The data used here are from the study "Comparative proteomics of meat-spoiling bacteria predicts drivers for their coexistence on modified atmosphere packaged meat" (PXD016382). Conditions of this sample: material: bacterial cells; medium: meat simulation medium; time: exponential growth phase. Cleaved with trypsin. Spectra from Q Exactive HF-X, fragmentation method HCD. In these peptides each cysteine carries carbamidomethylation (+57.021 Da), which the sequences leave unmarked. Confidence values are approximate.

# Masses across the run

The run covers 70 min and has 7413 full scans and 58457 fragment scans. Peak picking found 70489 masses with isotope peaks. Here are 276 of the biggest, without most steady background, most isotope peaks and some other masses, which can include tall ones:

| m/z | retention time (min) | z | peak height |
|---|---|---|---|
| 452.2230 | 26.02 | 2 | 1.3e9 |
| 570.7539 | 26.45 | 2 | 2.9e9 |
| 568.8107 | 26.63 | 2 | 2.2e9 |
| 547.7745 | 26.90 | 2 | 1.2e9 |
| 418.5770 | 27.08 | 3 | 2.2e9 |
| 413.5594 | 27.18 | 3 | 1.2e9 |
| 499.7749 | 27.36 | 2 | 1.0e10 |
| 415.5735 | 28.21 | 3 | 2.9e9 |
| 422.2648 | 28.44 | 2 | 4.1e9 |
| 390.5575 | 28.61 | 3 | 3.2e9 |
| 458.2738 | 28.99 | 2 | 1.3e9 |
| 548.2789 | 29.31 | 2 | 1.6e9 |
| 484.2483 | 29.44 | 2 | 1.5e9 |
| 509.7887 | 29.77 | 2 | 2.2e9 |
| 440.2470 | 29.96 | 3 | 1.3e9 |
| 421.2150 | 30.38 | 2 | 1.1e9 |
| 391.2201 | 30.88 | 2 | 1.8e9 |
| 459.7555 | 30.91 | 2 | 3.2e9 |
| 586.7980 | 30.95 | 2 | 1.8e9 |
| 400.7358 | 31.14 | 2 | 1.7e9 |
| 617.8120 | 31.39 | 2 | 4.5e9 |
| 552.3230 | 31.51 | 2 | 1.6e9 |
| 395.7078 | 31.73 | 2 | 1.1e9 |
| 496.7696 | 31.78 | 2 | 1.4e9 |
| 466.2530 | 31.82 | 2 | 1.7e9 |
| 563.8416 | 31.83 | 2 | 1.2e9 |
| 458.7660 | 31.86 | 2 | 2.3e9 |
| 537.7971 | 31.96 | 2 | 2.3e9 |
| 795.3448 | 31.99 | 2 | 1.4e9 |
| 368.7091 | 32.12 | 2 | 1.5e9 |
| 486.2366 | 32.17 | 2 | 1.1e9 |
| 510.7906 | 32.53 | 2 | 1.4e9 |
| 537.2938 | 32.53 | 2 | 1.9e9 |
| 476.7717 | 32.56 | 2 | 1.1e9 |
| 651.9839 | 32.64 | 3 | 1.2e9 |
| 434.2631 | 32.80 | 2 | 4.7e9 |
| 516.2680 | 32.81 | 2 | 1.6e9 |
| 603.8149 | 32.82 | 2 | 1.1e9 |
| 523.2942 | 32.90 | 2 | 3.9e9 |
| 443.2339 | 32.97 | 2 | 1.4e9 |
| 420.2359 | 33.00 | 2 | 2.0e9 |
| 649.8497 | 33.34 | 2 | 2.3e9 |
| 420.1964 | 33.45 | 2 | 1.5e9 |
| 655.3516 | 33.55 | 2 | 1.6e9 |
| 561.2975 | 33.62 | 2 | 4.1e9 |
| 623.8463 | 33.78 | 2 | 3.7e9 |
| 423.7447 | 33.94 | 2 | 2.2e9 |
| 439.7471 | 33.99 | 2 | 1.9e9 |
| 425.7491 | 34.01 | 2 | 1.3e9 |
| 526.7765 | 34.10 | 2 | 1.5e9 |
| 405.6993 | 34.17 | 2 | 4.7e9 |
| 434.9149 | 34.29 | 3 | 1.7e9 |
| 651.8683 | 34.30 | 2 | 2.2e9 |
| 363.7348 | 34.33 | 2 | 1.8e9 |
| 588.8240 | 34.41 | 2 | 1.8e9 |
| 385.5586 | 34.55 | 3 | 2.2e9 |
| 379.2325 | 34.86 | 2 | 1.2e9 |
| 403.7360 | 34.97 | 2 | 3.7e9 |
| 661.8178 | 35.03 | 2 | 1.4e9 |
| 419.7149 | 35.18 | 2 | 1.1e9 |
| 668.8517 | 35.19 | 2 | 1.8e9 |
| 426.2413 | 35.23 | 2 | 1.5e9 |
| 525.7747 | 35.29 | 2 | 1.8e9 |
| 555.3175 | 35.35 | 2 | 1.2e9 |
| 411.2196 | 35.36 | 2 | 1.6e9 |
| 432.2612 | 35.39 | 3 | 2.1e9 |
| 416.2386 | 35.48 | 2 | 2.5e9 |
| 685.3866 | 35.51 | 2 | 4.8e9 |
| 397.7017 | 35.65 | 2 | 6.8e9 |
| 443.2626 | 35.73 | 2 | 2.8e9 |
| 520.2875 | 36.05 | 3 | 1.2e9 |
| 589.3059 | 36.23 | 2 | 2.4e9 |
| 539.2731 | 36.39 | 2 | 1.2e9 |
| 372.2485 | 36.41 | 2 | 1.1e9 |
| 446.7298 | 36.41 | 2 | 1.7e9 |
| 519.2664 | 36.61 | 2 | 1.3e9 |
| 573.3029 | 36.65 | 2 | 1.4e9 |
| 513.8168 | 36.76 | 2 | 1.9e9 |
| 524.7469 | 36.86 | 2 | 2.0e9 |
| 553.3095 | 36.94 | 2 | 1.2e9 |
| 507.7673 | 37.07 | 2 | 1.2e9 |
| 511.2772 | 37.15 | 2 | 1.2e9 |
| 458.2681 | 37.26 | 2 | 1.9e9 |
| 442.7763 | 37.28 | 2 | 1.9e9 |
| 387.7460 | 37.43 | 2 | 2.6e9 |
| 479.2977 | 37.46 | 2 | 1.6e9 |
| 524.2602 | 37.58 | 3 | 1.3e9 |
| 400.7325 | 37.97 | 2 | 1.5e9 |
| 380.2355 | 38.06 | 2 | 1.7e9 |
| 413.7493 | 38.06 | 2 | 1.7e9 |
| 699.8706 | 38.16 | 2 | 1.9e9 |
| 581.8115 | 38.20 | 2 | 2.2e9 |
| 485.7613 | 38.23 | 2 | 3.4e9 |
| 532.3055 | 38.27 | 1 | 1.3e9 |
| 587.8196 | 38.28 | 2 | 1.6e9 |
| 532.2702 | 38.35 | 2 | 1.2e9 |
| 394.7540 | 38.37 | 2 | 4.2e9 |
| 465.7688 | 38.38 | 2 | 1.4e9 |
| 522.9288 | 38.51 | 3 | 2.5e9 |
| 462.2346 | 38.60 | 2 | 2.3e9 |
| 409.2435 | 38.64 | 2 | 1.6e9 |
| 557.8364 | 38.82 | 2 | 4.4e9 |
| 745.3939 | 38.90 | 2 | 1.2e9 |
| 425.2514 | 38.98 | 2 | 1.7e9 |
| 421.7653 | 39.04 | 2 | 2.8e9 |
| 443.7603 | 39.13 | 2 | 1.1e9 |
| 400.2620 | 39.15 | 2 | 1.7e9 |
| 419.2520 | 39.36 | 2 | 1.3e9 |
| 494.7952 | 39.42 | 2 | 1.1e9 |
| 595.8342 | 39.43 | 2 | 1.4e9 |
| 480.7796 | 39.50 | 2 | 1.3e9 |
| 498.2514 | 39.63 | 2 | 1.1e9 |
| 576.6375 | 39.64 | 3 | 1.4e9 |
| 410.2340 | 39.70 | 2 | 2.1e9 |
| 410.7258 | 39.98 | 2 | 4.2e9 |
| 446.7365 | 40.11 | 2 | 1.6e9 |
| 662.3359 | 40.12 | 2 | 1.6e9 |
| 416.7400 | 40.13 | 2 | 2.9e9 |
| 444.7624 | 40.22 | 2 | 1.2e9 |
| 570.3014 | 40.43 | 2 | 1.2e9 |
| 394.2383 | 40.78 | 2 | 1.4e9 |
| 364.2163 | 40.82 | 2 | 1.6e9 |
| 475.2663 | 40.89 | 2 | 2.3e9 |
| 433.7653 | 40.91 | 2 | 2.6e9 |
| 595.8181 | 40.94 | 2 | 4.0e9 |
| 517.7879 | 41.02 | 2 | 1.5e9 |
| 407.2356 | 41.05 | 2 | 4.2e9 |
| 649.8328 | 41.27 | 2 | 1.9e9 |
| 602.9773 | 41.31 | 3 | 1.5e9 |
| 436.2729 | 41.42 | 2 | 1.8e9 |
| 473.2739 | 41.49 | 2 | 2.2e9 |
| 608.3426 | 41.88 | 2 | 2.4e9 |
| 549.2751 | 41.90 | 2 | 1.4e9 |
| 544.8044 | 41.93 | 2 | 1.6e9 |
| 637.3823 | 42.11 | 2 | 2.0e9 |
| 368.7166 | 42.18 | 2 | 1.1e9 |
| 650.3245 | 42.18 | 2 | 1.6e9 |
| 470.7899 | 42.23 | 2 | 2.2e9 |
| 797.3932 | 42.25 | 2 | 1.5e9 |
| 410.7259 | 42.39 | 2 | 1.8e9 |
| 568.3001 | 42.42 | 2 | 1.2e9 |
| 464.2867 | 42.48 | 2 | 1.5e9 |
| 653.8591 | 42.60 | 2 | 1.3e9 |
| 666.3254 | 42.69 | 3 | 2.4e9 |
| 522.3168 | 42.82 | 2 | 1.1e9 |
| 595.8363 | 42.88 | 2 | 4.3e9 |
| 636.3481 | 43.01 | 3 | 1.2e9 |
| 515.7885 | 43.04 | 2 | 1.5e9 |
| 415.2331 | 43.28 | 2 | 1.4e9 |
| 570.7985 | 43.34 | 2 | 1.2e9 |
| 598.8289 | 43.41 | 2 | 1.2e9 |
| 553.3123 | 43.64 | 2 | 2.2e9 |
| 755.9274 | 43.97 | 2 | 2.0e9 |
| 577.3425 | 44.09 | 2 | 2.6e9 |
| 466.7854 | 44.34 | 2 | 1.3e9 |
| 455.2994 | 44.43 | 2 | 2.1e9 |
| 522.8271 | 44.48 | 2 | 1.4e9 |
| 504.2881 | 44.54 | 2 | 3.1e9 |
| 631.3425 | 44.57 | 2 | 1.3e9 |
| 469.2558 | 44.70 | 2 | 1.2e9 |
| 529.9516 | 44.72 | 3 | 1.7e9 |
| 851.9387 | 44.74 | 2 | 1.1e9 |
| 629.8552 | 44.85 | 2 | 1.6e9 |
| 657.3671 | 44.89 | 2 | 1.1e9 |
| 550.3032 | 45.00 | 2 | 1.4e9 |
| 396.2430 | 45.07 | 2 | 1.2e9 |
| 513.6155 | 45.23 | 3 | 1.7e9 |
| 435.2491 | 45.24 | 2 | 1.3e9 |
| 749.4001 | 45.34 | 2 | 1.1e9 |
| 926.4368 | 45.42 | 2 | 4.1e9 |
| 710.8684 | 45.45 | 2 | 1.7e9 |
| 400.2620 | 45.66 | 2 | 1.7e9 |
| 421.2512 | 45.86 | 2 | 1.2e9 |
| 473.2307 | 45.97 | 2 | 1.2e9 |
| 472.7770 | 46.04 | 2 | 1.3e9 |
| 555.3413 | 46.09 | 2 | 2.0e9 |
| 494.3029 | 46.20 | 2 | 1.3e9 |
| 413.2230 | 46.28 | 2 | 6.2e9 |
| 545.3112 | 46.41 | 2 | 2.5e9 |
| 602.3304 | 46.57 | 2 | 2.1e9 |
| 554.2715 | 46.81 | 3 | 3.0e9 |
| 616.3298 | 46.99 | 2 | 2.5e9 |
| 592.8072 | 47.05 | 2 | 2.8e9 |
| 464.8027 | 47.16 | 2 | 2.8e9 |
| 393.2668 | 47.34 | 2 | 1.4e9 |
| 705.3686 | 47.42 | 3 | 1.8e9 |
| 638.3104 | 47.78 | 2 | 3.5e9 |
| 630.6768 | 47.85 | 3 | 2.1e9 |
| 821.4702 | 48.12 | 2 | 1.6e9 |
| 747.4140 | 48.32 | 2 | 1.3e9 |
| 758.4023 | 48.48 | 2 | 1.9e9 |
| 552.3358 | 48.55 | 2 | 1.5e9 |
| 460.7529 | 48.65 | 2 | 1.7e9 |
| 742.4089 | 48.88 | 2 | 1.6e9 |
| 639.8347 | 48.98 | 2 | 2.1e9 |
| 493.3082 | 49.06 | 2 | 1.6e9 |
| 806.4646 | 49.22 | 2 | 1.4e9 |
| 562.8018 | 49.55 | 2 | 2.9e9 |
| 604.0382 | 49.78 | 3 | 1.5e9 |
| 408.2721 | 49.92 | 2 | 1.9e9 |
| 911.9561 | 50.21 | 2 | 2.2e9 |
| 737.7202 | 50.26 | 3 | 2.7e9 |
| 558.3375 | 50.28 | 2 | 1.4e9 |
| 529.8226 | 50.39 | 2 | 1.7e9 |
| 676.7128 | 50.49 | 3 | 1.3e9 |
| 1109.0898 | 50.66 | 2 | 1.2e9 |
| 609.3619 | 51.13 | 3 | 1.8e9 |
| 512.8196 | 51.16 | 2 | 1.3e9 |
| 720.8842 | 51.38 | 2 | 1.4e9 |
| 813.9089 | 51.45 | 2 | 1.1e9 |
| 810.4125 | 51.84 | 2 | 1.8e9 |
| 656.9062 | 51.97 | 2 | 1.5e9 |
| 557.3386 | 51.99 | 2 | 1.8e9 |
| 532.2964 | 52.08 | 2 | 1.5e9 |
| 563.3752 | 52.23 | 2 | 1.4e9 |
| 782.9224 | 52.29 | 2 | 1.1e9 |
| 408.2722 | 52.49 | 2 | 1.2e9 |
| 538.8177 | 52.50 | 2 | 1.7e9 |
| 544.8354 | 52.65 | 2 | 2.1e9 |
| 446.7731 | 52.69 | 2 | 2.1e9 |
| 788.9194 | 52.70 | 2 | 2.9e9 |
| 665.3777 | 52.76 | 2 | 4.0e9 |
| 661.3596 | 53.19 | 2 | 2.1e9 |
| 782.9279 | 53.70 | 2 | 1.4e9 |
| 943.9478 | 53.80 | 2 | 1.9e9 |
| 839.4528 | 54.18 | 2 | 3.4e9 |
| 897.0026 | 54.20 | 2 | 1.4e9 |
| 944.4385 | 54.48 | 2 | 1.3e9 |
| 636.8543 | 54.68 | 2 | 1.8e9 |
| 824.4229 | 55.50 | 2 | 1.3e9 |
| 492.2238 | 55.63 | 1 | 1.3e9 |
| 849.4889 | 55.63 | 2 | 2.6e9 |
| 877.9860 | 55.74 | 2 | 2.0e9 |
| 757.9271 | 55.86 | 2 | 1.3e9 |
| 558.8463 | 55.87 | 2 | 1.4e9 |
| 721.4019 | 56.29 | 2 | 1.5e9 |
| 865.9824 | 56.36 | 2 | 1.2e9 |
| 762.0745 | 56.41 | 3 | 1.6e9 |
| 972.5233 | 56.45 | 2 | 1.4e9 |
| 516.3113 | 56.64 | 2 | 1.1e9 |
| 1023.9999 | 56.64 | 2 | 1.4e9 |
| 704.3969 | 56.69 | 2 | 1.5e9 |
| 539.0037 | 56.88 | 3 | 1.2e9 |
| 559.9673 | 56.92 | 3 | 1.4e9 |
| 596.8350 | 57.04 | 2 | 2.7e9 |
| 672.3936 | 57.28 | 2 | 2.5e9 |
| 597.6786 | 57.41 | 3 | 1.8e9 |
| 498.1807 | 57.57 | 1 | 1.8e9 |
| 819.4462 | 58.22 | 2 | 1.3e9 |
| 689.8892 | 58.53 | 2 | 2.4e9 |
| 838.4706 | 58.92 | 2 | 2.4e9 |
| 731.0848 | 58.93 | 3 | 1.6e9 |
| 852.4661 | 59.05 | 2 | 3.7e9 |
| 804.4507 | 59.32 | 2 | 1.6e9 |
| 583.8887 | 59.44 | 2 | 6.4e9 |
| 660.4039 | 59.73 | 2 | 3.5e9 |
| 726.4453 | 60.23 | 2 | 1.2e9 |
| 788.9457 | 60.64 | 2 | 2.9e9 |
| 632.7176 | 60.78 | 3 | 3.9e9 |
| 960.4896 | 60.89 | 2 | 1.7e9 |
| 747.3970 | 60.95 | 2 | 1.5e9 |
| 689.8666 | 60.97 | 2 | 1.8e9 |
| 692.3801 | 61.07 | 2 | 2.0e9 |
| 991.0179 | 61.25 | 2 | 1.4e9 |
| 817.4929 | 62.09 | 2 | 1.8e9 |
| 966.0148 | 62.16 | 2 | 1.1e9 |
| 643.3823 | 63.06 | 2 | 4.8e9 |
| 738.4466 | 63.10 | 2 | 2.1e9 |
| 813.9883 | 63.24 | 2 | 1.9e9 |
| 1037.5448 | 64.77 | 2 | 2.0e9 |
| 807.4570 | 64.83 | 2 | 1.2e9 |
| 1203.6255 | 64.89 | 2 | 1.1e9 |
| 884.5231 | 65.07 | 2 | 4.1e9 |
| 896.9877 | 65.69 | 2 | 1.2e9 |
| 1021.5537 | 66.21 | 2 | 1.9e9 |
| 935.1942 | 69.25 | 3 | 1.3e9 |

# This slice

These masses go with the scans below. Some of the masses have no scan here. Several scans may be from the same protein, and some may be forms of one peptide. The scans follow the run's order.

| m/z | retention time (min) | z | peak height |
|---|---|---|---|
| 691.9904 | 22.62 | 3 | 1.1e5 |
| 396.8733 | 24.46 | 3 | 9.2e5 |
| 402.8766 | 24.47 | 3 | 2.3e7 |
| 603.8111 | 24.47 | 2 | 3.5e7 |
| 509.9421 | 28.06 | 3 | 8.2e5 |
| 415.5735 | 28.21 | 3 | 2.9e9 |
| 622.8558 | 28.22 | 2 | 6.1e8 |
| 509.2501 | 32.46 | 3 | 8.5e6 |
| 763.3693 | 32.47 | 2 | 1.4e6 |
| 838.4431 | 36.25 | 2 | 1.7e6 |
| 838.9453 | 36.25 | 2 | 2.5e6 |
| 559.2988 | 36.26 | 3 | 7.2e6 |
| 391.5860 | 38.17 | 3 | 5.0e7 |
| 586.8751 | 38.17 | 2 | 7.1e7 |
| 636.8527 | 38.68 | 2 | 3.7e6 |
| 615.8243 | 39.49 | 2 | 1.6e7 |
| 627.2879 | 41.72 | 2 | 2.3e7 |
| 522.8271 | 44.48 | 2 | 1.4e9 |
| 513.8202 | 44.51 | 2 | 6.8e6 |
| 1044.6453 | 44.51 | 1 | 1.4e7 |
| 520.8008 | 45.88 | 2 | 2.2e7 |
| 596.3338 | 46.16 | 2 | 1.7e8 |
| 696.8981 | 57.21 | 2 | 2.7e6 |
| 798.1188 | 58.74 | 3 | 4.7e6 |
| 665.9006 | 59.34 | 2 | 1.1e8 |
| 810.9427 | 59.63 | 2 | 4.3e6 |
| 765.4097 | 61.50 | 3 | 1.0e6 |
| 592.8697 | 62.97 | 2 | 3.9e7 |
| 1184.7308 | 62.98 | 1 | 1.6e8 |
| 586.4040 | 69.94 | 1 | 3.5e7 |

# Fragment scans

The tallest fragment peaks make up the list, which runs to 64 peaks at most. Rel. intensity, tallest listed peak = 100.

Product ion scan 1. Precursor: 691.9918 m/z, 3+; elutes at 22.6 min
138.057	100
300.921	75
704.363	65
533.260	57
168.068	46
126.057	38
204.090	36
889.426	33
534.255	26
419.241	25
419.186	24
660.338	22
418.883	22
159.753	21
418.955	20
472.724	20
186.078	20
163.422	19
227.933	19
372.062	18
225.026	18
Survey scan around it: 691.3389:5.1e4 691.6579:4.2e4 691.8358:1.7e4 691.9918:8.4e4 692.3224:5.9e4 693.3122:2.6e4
Proposed peptide: unassigned

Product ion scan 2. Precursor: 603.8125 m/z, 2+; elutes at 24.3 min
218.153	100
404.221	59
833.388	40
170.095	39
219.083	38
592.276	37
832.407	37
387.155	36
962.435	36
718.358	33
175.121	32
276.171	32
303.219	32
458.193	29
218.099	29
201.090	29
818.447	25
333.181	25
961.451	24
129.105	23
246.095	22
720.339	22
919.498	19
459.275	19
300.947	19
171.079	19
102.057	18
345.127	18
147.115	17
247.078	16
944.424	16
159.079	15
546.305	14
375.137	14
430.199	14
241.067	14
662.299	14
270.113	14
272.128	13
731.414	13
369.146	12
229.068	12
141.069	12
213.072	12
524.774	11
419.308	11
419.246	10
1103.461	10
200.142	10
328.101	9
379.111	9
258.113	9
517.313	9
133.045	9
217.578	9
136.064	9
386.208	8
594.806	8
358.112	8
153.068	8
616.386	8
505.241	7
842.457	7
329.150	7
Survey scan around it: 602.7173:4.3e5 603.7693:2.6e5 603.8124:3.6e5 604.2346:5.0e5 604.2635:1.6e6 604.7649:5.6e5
Proposed peptide: GTETSDVVDKR (near certain, 99%)
Ions assigned:
m/z 102.06: Imm-E
m/z 141.07: b2-H2O+
m/z 159.08: b2+
m/z 175.12: y1+
m/z 270.11: b3-H2O+
m/z 303.22: y2+
m/z 458.19: b5-H2O+
m/z 517.31: y4+
m/z 524.77: y9++
m/z 594.81: prec-H2O++
m/z 616.39: y5+
m/z 731.41: y6+
m/z 818.45: y7+
m/z 919.50: y8+

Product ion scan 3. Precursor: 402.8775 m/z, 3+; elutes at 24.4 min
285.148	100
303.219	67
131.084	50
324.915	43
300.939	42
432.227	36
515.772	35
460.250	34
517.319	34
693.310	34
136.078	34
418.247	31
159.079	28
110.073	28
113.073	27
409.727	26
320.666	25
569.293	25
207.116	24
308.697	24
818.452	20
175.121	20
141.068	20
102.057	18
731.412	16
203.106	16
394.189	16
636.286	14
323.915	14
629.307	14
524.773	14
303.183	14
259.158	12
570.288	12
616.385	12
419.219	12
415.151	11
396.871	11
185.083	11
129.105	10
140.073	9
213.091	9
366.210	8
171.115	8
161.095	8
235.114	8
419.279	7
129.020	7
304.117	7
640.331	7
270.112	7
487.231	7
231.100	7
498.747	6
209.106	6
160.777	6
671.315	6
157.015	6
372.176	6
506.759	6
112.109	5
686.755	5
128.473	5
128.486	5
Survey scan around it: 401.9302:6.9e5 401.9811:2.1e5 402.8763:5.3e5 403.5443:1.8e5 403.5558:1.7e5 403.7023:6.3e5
Same neutral mass as scan 2, in a different charge state and at about the same time. Recurring here: scan 2's b2+, y1+, y2+, y4+, y5+, y6+, y7+ and y9++.
Proposed peptide: GTETSDVVDKR (near certain, 99%)
Ions assigned:
m/z 102.06: Imm-E
m/z 131.08: a2+
m/z 141.07: b2-H2O+
m/z 159.08: b2+
m/z 175.12: y1+
m/z 259.16: y4++
m/z 270.11: b3-H2O+
m/z 303.22: y2+
m/z 304.12: int TSD
m/z 308.70: y5++
m/z 366.21: y6++
m/z 396.87: prec-H2O+++
m/z 409.73: y7++
m/z 418.25: y3+
m/z 460.25: y8++
m/z 515.77: y9-H2O++
m/z 517.32: y4+
m/z 524.77: y9++
m/z 616.39: y5+
m/z 731.41: y6+
m/z 818.45: y7+

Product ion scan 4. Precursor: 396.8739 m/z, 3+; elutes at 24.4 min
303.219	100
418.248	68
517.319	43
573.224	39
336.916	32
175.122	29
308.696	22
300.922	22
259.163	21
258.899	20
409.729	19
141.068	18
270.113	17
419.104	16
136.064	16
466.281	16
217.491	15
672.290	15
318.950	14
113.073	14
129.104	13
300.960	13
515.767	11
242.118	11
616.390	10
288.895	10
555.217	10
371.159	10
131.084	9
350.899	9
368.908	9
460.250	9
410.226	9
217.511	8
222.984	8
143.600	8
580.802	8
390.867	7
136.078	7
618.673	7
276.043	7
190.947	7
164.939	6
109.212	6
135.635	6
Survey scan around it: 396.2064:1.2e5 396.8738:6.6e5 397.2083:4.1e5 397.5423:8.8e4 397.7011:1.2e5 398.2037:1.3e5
Proposed peptide: GTE[Dehydrated]TSDVVDKR (toss-up, 40%); else GT[Dehydrated]ETSDVVDKR (long shot, 30%); else GTET[Dehydrated]SDVVDKR (long shot, 15%)
Ions assigned (top candidate):
m/z 131.08: a2+
m/z 141.07: b2-H2O+
m/z 143.60: y2-NH3++
m/z 175.12: y1+
m/z 242.12: a3+
m/z 259.16: y4++
m/z 270.11: b3+
m/z 303.22: y2+
m/z 308.70: y5++
m/z 371.16: b4+
m/z 390.87: prec-H2O+++
m/z 409.73: y7++
m/z 418.25: y3+
m/z 460.25: y8++
m/z 515.77: y9++
m/z 517.32: y4+
m/z 555.22: b6-H2O+
m/z 573.22: b6+
m/z 616.39: y5+
m/z 672.29: b7+

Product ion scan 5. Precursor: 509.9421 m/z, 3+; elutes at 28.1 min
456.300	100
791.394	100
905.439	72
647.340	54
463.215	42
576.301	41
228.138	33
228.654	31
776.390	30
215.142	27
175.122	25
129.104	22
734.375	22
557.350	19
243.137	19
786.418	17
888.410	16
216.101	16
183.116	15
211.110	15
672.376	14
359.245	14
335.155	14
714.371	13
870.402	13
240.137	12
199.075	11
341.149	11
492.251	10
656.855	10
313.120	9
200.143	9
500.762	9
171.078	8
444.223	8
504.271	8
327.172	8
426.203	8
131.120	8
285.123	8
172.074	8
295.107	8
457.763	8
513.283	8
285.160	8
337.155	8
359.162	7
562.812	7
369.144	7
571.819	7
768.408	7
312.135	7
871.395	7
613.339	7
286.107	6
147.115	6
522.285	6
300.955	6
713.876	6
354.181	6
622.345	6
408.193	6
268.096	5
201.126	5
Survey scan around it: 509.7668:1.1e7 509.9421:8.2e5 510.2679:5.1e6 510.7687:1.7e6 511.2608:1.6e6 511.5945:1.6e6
Proposed peptide: unknown

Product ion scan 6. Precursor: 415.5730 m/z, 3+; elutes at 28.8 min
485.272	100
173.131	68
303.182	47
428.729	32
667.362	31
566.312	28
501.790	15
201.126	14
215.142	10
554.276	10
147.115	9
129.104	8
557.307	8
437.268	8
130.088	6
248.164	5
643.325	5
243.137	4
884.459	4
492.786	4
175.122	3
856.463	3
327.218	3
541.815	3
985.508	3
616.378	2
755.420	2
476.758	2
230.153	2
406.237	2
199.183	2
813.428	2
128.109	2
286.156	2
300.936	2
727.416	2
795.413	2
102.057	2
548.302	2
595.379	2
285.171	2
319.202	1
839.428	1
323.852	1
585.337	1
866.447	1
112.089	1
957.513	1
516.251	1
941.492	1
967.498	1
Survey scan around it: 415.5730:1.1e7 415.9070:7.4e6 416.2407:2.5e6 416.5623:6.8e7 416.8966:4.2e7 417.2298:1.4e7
Proposed peptide: IEETRPLSATK (near certain, 99%)
Ions assigned:
m/z 102.06: Imm-E
m/z 112.09: Imm-R-NH3
m/z 129.10: y1-H2O+
m/z 130.09: y1-NH3+
m/z 147.12: y1+
m/z 215.14: a2+
m/z 230.15: y2-H2O+
m/z 243.14: b2+
m/z 248.16: y2+
m/z 319.20: y3+
m/z 406.24: y4+
m/z 437.27: y8++
m/z 492.79: y9-H2O++
m/z 501.79: y9++
m/z 516.25: int EETR
m/z 557.31: y10-H2O++
m/z 566.31: y10++
m/z 616.38: y6+

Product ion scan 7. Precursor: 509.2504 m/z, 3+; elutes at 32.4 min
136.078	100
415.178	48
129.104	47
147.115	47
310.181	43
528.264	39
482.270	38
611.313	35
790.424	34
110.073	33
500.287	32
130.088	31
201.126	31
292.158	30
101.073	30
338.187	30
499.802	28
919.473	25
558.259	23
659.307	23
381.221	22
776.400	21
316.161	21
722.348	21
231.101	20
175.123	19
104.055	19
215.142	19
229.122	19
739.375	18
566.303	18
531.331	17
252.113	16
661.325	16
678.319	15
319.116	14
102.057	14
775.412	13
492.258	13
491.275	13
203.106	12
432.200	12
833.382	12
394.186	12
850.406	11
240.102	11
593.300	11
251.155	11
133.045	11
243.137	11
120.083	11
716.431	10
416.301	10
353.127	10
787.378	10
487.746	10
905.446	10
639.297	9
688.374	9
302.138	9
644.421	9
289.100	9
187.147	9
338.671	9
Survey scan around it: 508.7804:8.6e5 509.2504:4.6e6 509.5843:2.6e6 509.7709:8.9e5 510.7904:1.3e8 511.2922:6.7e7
Proposed peptide: YNHLMQQETAYK (near certain, 99%)
Ions assigned:
m/z 101.07: Imm-Q
m/z 102.06: Imm-E
m/z 104.06: Imm-M
m/z 110.07: Imm-H
m/z 129.10: y1-H2O+
m/z 130.09: y1-NH3+
m/z 136.08: Imm-Y
m/z 147.12: y1+
m/z 203.11: int ET-CO
m/z 231.10: int ET
m/z 251.16: int HL
m/z 252.11: int NH
m/z 302.14: int ETA
m/z 310.18: y2+
m/z 381.22: y3+
m/z 394.19: b6++
m/z 415.18: b3+
m/z 482.27: y4+
m/z 528.26: b4+
m/z 593.30: y5-H2O+
m/z 611.31: y5+
m/z 659.31: b5+
m/z 722.35: y6-NH3+
m/z 739.38: y6+
m/z 850.41: y7-NH3+

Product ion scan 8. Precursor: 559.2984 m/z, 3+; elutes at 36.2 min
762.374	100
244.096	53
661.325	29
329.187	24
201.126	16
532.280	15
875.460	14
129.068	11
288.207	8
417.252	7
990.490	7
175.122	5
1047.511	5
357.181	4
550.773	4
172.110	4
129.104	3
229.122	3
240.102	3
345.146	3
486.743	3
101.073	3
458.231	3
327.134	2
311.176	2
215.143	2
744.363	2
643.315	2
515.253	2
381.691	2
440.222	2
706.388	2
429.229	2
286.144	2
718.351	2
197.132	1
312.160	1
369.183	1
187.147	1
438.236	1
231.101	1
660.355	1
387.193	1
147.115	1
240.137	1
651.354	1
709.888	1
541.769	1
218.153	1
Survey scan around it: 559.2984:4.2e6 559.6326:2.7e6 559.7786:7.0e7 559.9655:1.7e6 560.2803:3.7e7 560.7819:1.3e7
Proposed peptide: EQVEQLKDPEYVAK (very likely, 90%)
Ions assigned:
m/z 101.07: Imm-Q
m/z 129.10: y1-H2O+
m/z 147.12: y1+
m/z 201.13: y2-NH3+
m/z 218.15: y2+
m/z 240.10: b2-H2O+
m/z 329.19: a3+
m/z 357.18: b3+
m/z 651.35: y11-H2O++
m/z 660.36: y11++
m/z 706.39: y6+
m/z 709.89: y12++
Apparently also in the isolation window: AGDITEDELR, 2+, precursor 559.78. Ions: b2+ 129.07, y1+ 175.12, b3+ 244.10, y2+ 288.21, y3+ 417.25, b5+ 458.23, y4+ 532.28, y5+ 661.33, y6+ 762.37, y7+ 875.46, y8+ 990.49, y9+ 1047.51

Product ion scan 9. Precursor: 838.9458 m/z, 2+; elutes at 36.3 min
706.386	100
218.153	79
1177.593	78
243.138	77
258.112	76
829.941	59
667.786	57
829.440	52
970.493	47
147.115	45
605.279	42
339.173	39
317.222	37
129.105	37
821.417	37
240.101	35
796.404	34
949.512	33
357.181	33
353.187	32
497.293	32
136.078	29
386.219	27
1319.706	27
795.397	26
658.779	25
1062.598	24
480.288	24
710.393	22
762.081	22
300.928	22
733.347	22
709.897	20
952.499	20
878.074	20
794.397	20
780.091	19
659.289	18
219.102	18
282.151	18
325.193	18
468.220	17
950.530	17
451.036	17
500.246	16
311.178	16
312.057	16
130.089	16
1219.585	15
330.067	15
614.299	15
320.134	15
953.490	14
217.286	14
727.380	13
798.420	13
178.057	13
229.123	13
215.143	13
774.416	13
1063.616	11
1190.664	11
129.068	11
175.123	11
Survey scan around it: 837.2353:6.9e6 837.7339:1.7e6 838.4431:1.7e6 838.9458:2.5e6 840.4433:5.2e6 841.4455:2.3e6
Proposed peptide: EQVEQLKDPEYVAK as its M+1 isotope (near certain, 99%)
Ions assigned:
m/z 129.11: y1-H2O+
m/z 130.09: y1-NH3+
m/z 136.08: Imm-Y
m/z 147.12: y1+
m/z 218.15: y2+
m/z 240.10: b2-H2O+
m/z 258.11: b2+
m/z 317.22: y3+
m/z 339.17: b3-H2O+
m/z 357.18: b3+
m/z 468.22: b4-H2O+
m/z 480.29: y4+
m/z 706.39: y6+
m/z 709.90: y12++
m/z 710.39: y12++ 13C
m/z 821.42: y7+
m/z 829.44: prec-H2O++
m/z 829.94: prec-H2O++ 13C
m/z 949.51: y8+
m/z 970.49: b8+
m/z 1062.60: y9+
m/z 1190.66: y10+
m/z 1319.71: y11+

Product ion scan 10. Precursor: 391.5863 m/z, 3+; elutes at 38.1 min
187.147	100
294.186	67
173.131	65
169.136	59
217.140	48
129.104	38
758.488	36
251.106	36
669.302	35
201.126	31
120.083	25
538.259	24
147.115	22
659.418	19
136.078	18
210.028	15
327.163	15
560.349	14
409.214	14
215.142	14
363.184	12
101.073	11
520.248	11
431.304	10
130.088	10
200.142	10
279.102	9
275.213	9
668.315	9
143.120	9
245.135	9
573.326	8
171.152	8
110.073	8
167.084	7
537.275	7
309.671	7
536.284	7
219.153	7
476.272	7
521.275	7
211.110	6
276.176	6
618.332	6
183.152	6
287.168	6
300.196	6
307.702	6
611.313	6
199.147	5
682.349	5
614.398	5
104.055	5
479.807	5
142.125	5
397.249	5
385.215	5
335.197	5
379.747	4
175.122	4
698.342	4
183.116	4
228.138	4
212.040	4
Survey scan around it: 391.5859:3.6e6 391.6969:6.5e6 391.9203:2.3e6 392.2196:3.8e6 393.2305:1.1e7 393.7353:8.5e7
Proposed peptide: TITVVVEGVKK (near certain, 99%)
Ions assigned:
m/z 129.10: y1-H2O+
m/z 130.09: y1-NH3+
m/z 147.12: y1+
m/z 187.15: a2+
m/z 215.14: b2+
m/z 275.21: y2+
m/z 300.20: int TVV
m/z 379.75: y7++
m/z 385.22: int VVEG
m/z 397.25: b4-H2O+
m/z 431.30: y4+
m/z 479.81: y9++
m/z 560.35: y5+
m/z 659.42: y6+
m/z 758.49: y7+

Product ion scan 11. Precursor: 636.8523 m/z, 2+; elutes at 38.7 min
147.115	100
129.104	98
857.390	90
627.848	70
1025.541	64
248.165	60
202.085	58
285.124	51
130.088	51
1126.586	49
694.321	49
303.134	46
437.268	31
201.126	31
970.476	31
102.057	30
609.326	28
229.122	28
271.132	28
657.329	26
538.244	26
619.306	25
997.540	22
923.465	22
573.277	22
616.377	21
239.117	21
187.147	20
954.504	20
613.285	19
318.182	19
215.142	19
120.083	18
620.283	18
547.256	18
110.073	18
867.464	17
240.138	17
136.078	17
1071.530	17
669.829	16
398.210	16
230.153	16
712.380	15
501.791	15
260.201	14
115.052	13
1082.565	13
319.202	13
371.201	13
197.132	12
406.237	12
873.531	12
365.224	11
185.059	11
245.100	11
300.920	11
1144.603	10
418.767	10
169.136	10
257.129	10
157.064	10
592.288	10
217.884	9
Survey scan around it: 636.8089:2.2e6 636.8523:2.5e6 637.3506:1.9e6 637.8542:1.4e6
Compared with scan 6, the neutral mass is about 27.99 Da heavier. Recurring here: scan 6's y1+, y2+, y3+, y4+, y6+, y8++ and y9++. Shifted by that mass: that scan's b2+ to 271.13.
Proposed peptide: [Formyl]-IEETRPLSATK (very likely, 85%)
Ions assigned:
m/z 102.06: Imm-E
m/z 129.10: y1-H2O+
m/z 130.09: y1-NH3+
m/z 147.12: y1+
m/z 230.15: y2-H2O+
m/z 248.17: y2+
m/z 271.13: b2+
m/z 319.20: y3+
m/z 406.24: y4+
m/z 437.27: y8++
m/z 501.79: y9++
m/z 616.38: y6+
m/z 627.85: prec-H2O++
m/z 657.33: b5+
m/z 867.46: b7+
m/z 873.53: y8+
m/z 954.50: b8+
m/z 997.54: a9+
m/z 1025.54: b9+
m/z 1126.59: b10+

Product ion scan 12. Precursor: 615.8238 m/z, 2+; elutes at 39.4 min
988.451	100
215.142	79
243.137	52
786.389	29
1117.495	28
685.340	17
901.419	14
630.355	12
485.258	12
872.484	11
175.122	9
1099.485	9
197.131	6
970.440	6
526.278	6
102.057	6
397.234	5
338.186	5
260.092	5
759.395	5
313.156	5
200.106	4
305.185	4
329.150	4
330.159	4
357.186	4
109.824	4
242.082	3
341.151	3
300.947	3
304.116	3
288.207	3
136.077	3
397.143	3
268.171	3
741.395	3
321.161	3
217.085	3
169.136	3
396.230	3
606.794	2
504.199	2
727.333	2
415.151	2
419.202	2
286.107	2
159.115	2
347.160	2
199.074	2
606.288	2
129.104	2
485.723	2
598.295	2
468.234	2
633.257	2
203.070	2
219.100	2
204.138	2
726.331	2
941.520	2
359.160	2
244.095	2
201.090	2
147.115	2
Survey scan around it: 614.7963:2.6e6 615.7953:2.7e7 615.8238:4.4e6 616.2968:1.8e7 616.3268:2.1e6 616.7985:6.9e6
Proposed peptide: GDSVLEPEVTGK (very likely, 90%)
Ions assigned:
m/z 102.06: Imm-E
m/z 129.10: y1-H2O+
m/z 147.12: y1+
m/z 204.14: y2+
m/z 242.08: b3-H2O+
m/z 260.09: b3+
m/z 305.19: y3+
m/z 341.15: b4-H2O+
m/z 359.16: b4+
m/z 630.36: y6+
m/z 741.40: y7-H2O+
m/z 759.40: y7+
m/z 872.48: y8+

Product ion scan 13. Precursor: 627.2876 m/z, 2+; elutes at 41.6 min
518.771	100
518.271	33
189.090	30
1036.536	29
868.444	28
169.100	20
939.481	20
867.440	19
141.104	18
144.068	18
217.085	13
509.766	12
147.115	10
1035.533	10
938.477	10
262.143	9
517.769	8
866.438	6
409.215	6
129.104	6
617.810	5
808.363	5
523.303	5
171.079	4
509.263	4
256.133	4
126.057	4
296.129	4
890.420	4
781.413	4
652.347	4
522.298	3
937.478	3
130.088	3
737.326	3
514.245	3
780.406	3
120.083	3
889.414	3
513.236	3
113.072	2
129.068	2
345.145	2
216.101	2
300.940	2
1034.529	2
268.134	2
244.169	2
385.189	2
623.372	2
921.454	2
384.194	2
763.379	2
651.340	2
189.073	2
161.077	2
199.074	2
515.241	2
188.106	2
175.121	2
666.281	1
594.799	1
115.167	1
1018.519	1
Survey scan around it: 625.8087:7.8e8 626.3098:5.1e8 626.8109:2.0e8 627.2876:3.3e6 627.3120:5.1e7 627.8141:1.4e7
Proposed peptide: no confident match

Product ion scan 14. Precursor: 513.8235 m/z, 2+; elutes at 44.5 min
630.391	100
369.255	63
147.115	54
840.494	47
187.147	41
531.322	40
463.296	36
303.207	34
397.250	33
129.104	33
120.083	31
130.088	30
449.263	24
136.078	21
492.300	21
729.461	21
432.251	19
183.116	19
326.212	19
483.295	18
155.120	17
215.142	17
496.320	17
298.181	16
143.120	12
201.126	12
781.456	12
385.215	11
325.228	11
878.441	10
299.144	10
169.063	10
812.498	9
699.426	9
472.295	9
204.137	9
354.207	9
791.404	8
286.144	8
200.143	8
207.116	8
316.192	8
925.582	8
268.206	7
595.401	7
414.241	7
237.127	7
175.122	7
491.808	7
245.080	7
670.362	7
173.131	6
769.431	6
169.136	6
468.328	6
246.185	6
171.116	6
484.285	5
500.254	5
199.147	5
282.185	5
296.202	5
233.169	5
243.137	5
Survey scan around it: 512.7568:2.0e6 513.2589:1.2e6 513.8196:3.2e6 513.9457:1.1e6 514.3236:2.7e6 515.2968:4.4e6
Proposed peptide: TIT[Dehydrated]VVVEGVK (very likely, 90%)
Ions assigned:
m/z 129.10: y1-H2O+
m/z 130.09: y1-NH3+
m/z 147.12: y1+
m/z 155.12: int T[Dehydrated]V-CO
m/z 183.12: int T[Dehydrated]V
m/z 187.15: a2+
m/z 199.15: int VV
m/z 215.14: b2+
m/z 246.19: y2+
m/z 282.19: int T[Dehydrated]VV
m/z 286.14: int VEG
m/z 296.20: int IT[Dehydrated]V
m/z 298.18: b3+
m/z 303.21: y3+
m/z 369.26: a4+
m/z 385.22: int VVEG
m/z 397.25: b4+
m/z 414.24: y4-H2O+
m/z 432.25: y4+
m/z 463.30: y9++
m/z 468.33: a5+
m/z 496.32: b5+
m/z 531.32: y5+
m/z 630.39: y6+
m/z 729.46: y7+
m/z 781.46: b8+
m/z 812.50: y8+
m/z 925.58: y9+

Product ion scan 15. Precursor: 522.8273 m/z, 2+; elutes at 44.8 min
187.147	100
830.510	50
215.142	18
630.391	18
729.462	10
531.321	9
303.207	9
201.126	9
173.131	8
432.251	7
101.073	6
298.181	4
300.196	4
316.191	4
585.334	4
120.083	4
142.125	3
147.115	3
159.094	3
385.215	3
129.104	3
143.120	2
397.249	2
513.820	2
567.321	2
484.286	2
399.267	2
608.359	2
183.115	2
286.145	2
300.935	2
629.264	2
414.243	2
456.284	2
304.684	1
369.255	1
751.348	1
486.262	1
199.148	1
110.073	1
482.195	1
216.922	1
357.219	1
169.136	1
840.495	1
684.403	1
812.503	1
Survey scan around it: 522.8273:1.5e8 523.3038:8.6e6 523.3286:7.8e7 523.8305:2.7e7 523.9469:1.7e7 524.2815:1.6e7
Against scan 14, the neutral mass is about 18.01 Da heavier. Recurring here: that scan's b2+, y1+, y3+, y4+, y5+, y6+ and y7+. Shifted by that mass: that scan's b3+ to 316.19, y8+ to 830.51.
Proposed peptide: TITVVVEGVK (near certain, 99%)
Ions assigned:
m/z 129.10: y1-H2O+
m/z 147.12: y1+
m/z 173.13: int TV-CO
m/z 183.12: int TV-H2O
m/z 187.15: a2+
m/z 199.15: int VV
m/z 201.13: int TV
m/z 215.14: b2+
m/z 286.15: int VEG
m/z 298.18: b3-H2O+
m/z 300.20: int TVV
m/z 303.21: y3+
m/z 316.19: b3+
m/z 385.22: int VVEG
m/z 397.25: b4-H2O+
m/z 399.27: int TVVV
m/z 414.24: y4-H2O+
m/z 432.25: y4+
m/z 513.82: prec-H2O++
m/z 531.32: y5+
m/z 630.39: y6+
m/z 729.46: y7+
m/z 812.50: y8-H2O+
m/z 830.51: y8+

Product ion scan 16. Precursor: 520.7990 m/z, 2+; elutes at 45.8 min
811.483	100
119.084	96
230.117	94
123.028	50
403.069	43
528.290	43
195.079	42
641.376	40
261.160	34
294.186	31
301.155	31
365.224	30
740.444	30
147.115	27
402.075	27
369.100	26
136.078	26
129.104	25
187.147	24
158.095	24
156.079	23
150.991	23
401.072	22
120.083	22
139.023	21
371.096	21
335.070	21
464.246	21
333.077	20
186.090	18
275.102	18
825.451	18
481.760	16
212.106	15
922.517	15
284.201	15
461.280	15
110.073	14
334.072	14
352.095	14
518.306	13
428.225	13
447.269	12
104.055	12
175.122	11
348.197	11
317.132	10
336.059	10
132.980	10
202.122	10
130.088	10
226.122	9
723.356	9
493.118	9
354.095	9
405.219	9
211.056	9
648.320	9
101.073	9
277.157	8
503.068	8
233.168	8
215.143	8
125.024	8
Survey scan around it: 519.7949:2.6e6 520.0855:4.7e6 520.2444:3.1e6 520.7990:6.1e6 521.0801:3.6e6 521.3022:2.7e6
Proposed peptide: TQAVIYAFK (near certain, 99%)
Ions assigned:
m/z 101.07: Imm-Q
m/z 120.08: Imm-F
m/z 129.10: y1-H2O+
m/z 130.09: y1-NH3+
m/z 136.08: Imm-Y
m/z 147.12: y1+
m/z 202.12: a2+
m/z 212.11: b2-H2O+
m/z 230.12: b2+
m/z 277.16: y2-NH3+
m/z 284.20: int AVI
m/z 294.19: y2+
m/z 301.16: b3+
m/z 348.20: y3-NH3+
m/z 365.22: y3+
m/z 447.27: int AVIY
m/z 528.29: y4+
m/z 641.38: y5+
m/z 740.44: y6+
m/z 811.48: y7+
m/z 922.52: y8-NH3+

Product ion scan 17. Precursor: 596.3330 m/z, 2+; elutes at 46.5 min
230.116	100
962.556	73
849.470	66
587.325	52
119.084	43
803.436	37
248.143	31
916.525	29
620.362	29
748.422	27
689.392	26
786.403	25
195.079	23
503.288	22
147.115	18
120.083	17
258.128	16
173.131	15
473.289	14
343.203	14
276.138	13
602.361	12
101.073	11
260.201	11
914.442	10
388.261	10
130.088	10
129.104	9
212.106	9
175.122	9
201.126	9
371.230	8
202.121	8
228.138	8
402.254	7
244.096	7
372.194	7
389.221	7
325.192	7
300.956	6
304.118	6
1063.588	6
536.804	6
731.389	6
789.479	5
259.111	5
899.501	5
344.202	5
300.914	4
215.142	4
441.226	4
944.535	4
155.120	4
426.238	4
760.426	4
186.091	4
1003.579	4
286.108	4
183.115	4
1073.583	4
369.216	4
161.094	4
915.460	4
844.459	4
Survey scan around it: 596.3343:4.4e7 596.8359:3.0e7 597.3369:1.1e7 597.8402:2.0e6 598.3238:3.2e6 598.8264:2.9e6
Proposed peptide: QTLTHPS[Dehydrated]GQLK (very likely, 85%)
Ions assigned:
m/z 101.07: a1+
m/z 129.10: y1-H2O+
m/z 130.09: y1-NH3+
m/z 147.12: y1+
m/z 186.09: int GQ
m/z 202.12: a2+
m/z 212.11: b2-H2O+
m/z 215.14: int TL
m/z 230.12: b2+
m/z 260.20: y2+
m/z 325.19: b3-H2O+
m/z 343.20: b3+
m/z 371.23: y3-NH3+
m/z 388.26: y3+
m/z 426.24: b4-H2O+
m/z 587.33: prec-H2O++
m/z 731.39: y7-NH3+
m/z 748.42: y7+
m/z 786.40: b8-H2O+
m/z 849.47: y8+
m/z 962.56: y9+
Apparently also in the isolation window: QFLNSVDQLK, 2+, precursor 596.32. Ions: b2+ 276.14, b3+ 389.22, y4+ 503.29, y5+ 602.36, y6+ 689.39, y7+ 803.44, y8+ 916.53, y9+ 1063.59

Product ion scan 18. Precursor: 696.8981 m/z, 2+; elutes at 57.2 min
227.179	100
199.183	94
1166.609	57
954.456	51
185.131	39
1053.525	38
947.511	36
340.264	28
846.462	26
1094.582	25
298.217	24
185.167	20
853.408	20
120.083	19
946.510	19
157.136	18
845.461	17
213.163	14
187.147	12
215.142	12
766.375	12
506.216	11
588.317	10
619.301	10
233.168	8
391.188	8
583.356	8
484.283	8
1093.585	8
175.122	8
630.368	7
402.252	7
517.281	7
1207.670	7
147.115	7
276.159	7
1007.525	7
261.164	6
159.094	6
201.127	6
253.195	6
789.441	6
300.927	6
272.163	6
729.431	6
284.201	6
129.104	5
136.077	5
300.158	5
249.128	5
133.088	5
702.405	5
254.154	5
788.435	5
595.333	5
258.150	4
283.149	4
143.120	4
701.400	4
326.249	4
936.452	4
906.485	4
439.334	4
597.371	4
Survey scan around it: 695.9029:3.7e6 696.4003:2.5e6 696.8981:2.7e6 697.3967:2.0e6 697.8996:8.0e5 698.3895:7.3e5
Proposed peptide: IIIVTSFIDDEK (near certain, 99%)
Ions assigned:
m/z 120.08: Imm-F
m/z 129.10: y1-H2O+
m/z 147.12: y1+
m/z 185.17: int IV-CO
m/z 199.18: a2+
m/z 201.13: int VT
m/z 213.16: int IV
m/z 227.18: b2+
m/z 233.17: int FI-CO
m/z 258.15: y2-H2O+
m/z 261.16: int FI
m/z 276.16: y2+
m/z 326.25: int IIV
m/z 340.26: b3+
m/z 391.19: y3+
m/z 439.33: b4+
m/z 506.22: y4+
m/z 619.30: y5+
m/z 766.38: y6+
m/z 853.41: y7+
m/z 936.45: y8-H2O+
m/z 954.46: y8+
m/z 1053.53: y9+
m/z 1166.61: y10+
Apparently also in the isolation window: ALLFTGSIADNLR, 2+, precursor 695.90. Ions: y1+ 175.12, b2+ 185.13, b3+ 298.22, y3+ 402.25, y4+ 517.28, y5+ 588.32, y6+ 701.40, y7+ 788.44, y8+ 845.46, y9+ 946.51, y10+ 1093.59

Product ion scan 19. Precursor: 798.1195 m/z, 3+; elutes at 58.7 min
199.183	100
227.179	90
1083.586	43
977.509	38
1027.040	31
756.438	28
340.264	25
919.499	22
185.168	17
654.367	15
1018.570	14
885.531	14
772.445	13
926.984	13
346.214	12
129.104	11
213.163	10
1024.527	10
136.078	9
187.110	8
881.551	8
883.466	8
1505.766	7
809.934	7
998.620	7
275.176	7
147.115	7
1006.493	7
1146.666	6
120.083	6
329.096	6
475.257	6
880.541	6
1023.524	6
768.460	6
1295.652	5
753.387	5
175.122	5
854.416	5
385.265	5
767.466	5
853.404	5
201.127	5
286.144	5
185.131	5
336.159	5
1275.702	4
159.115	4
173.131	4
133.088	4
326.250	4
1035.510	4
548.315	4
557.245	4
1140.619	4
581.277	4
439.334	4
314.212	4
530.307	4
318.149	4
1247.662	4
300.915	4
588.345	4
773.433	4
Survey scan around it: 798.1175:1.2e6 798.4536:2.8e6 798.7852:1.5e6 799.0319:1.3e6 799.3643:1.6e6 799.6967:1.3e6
Against scan 18, this peptide measures about 999.56 Da heavier. Shared peaks include that scan's b2+, b3+, b4+ and y1+. Shifted by that mass: scan 18's y2+ to 1275.70 (y12+ here), y4+ to 1505.77 (y14+ here).
Proposed peptide: IIIVTSFIDDEKVYPALEAGAK (near certain, 99%)
Ions assigned:
m/z 120.08: Imm-F
m/z 129.10: y1-H2O+
m/z 136.08: Imm-Y
m/z 147.12: y1+
m/z 185.13: int AL
m/z 185.17: int IV-CO
m/z 199.18: a2+
m/z 201.13: y2-NH3+
m/z 213.16: int IV
m/z 227.18: b2+
m/z 275.18: y3+
m/z 314.21: int IVT
m/z 318.15: int TSF-H2O
m/z 326.25: int IIV
m/z 336.16: int TSF
m/z 340.26: b3+
m/z 346.21: y4+
m/z 439.33: b4+
m/z 475.26: y5+
m/z 588.35: y6+
m/z 753.39: y14++
m/z 756.44: y8+
m/z 809.93: y15++
m/z 883.47: y16++
m/z 919.50: y9+
m/z 926.98: y17++
m/z 977.51: y18++
m/z 1018.57: y10+
m/z 1027.04: y19++
m/z 1083.59: y20++
m/z 1146.67: y11+
m/z 1275.70: y12+
m/z 1505.77: y14+

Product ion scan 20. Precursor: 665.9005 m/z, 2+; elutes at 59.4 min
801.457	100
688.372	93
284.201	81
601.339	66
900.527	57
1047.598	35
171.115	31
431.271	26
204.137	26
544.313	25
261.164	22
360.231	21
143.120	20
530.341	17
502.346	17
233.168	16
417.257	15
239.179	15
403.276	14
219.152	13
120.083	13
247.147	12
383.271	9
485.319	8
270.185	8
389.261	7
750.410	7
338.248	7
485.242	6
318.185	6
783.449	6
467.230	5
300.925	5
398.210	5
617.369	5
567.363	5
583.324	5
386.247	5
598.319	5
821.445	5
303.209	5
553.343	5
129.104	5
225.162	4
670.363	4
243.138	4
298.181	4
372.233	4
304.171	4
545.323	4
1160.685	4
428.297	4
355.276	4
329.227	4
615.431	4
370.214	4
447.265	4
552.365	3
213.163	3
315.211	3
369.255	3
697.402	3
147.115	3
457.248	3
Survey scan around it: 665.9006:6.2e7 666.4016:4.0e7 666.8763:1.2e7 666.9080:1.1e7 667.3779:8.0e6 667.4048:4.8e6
Proposed peptide: GLLFVLSGPSGVGK (near certain, 99%)
Ions assigned:
m/z 120.08: Imm-F
m/z 129.10: y1-H2O+
m/z 143.12: a2+
m/z 147.12: y1+
m/z 171.12: b2+
m/z 204.14: y2+
m/z 213.16: int VL
m/z 219.15: int FV-CO
m/z 233.17: int LF-CO
m/z 247.15: int FV
m/z 261.16: int LF
m/z 284.20: b3+
m/z 303.21: y3+
m/z 360.23: y4+
m/z 398.21: int PSGVG
m/z 403.28: a4+
m/z 431.27: b4+
m/z 447.27: y5+
m/z 502.35: a5+
m/z 530.34: b5+
m/z 544.31: y6+
m/z 583.32: y7-H2O+
m/z 601.34: y7+
m/z 670.36: y8-H2O+
m/z 688.37: y8+
m/z 783.45: y9-H2O+
m/z 801.46: y9+
m/z 900.53: y10+
m/z 1047.60: y11+
m/z 1160.69: y12+

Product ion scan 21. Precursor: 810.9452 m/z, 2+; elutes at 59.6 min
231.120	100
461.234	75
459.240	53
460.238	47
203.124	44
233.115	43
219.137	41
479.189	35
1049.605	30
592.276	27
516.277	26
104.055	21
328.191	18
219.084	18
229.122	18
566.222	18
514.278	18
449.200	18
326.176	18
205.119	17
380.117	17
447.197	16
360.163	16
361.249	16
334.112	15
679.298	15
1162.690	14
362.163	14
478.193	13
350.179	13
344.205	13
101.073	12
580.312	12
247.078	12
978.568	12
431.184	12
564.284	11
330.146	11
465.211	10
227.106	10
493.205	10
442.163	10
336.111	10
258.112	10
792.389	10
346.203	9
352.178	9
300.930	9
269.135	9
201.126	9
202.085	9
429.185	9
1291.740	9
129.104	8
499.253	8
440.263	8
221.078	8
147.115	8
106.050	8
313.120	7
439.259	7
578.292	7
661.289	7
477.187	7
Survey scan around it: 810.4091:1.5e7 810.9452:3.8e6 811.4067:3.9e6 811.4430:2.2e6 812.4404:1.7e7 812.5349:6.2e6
Proposed peptide: SNQEIADELFITLK (very likely, 90%)
Ions assigned:
m/z 101.07: Imm-Q
m/z 129.10: y1-H2O+
m/z 147.12: y1+
m/z 202.09: b2+
m/z 313.12: b3-NH3+
m/z 330.15: b3+
m/z 361.25: y3+
m/z 442.16: b4-NH3+
m/z 978.57: y8+
m/z 1049.61: y9+
m/z 1162.69: y10+
m/z 1291.74: y11+

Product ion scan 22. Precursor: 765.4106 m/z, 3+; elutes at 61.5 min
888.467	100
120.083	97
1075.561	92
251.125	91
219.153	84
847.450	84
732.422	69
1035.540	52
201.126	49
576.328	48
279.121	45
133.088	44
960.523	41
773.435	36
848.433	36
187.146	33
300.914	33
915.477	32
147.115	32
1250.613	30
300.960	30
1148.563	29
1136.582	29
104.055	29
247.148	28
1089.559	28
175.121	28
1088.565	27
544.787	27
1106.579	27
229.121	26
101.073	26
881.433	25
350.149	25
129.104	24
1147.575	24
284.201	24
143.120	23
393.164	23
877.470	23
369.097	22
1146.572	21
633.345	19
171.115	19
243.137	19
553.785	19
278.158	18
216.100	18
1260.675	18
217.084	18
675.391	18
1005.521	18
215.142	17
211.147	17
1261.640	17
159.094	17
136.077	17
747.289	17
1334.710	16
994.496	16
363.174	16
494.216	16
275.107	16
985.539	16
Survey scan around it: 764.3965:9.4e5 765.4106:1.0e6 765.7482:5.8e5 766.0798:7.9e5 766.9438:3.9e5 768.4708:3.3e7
Proposed peptide: GLLPHDPFQTIDIDGVGQLMK (near certain, 99%)
Ions assigned:
m/z 101.07: Imm-Q
m/z 104.06: Imm-M
m/z 120.08: Imm-F
m/z 129.10: y1-H2O+
m/z 143.12: a2+
m/z 147.12: y1+
m/z 171.12: b2+
m/z 187.15: int TI-CO
m/z 201.13: int ID-CO
m/z 211.15: int LP
m/z 215.14: int TI
m/z 229.12: int ID
m/z 278.16: y2+
m/z 284.20: b3+
m/z 350.15: int PHD
m/z 544.79: b10-H2O++
m/z 553.79: b10++
m/z 576.33: y5+
m/z 633.35: b6+
m/z 675.39: y6+
m/z 732.42: y7+
m/z 847.45: y8+
m/z 877.47: b8+
m/z 888.47: b17++
m/z 960.52: y9+
m/z 1005.52: b9+
m/z 1075.56: y10+
m/z 1088.57: b10-H2O+
m/z 1089.56: b10-NH3+
m/z 1106.58: b10+
m/z 1334.71: b12+

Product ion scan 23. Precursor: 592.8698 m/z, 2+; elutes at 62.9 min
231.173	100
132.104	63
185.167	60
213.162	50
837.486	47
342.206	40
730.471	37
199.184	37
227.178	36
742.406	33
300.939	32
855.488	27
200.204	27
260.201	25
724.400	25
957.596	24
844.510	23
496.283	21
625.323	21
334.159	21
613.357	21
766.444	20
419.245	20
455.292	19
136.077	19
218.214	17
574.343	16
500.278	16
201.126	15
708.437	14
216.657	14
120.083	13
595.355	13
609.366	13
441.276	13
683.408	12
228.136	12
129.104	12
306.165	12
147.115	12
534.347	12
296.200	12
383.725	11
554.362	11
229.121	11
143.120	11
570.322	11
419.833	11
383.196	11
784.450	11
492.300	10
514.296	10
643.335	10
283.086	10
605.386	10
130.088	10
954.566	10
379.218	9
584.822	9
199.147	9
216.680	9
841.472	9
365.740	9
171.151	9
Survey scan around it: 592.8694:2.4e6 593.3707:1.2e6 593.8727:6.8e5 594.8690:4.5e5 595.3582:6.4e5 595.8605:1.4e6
Proposed peptide: IVEIVETAVVI (near certain, 99%)
Ions assigned:
m/z 132.10: y1+
m/z 185.17: a2+
m/z 213.16: b2+
m/z 231.17: y2+
m/z 342.21: b3+
m/z 441.28: int VEIV
m/z 455.29: b4+
m/z 554.36: b5+
m/z 613.36: y6-H2O+
m/z 683.41: b6+
m/z 766.44: b7-H2O+
m/z 784.45: b7+
m/z 837.49: b8-H2O+
m/z 855.49: b8+
m/z 954.57: b9+

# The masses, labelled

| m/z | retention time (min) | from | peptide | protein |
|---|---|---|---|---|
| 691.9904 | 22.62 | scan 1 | unknown | - |
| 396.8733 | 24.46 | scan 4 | GTE[Dehydrated]TSDVVDKR (site uncertain) | gmk |
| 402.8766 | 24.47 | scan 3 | GTETSDVVDKR | gmk |
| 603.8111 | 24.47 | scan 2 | GTETSDVVDKR | gmk |
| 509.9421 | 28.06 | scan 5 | unknown | - |
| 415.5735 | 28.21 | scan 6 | IEETRPLSATK | rpsQ |
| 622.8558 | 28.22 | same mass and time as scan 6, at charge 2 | IEETRPLSATK | rpsQ |
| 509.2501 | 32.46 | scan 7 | YNHLMQQETAYK | Putative septum formation initiator DivIC (A0A1D2M0B4) |
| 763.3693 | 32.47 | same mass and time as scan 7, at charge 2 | YNHLMQQETAYK | Putative septum formation initiator DivIC (A0A1D2M0B4) |
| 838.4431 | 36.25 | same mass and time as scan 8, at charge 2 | EQVEQLKDPEYVAK | Putative septum formation initiator DivIC (A0A1D2M0B4) |
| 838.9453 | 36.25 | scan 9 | EQVEQLKDPEYVAK as its M+1 isotope | Putative septum formation initiator DivIC (A0A1D2M0B4) |
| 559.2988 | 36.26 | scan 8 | EQVEQLKDPEYVAK | Putative septum formation initiator DivIC (A0A1D2M0B4) |
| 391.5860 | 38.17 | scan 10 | TITVVVEGVKK | rpsQ |
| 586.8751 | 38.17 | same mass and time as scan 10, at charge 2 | TITVVVEGVKK | rpsQ |
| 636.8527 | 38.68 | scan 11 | [Formyl]-IEETRPLSATK | rpsQ |
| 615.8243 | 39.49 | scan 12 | GDSVLEPEVTGK | liaR |
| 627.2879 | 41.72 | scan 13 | unknown | - |
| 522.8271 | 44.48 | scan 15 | TITVVVEGVK | rpsQ |
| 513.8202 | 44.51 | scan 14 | TIT[Dehydrated]VVVEGVK | rpsQ |
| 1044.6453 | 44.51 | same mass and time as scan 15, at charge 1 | TITVVVEGVK | rpsQ |
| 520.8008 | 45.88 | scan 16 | TQAVIYAFK | liaR |
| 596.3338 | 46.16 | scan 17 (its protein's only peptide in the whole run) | QTLTHPS[Dehydrated]GQLK | ppdK (rests on one peptide) |
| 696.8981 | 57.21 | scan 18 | IIIVTSFIDDEK | liaR |
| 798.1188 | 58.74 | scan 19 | IIIVTSFIDDEKVYPALEAGAK | liaR |
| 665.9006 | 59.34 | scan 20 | GLLFVLSGPSGVGK | gmk |
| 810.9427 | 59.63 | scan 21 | SNQEIADELFITLK | liaR |
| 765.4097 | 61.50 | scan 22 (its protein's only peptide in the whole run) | GLLPHDPFQTIDIDGVGQLMK | ppdK (rests on one peptide) |
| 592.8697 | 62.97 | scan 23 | IVEIVETAVVI | rpsQ |
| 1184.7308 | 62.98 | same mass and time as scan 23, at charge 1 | IVEIVETAVVI | rpsQ |
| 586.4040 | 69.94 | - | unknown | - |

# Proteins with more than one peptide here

- Scans 2, 3, 4 and 20: 2 peptides of Guanylate kinase (gmk, A0A1D2LYA5). These scans cover residues 5-18 and 139-149 of its 206 residues.
- Scans 6, 10, 11, 14, 15 and 23: 4 peptides of Small ribosomal subunit protein uS17 (rpsQ, A0A1D2KD04). These scans cover residues 22-32, 63-73 and 77-87 of its 87 residues.
- Scans 7, 8 and 9: 2 peptides of Putative septum formation initiator DivIC (BTBSAS_60011, A0A1D2M0B4). These scans cover residues 76-101 of its 124 residues.
- Scans 12, 16, 18, 19 and 21: 5 peptides of DNA-binding response regulator (liaR, A0A1D2LZD5). These scans cover residues 78-99, 121-132, 165-178 and 197-205 of its 210 residues.
- Scans 17 and 22: 2 peptides of Pyruvate, phosphate dikinase (ppdK, A0A2X0QBX0). These scans cover residues 480-490 and 791-811 of its 877 residues.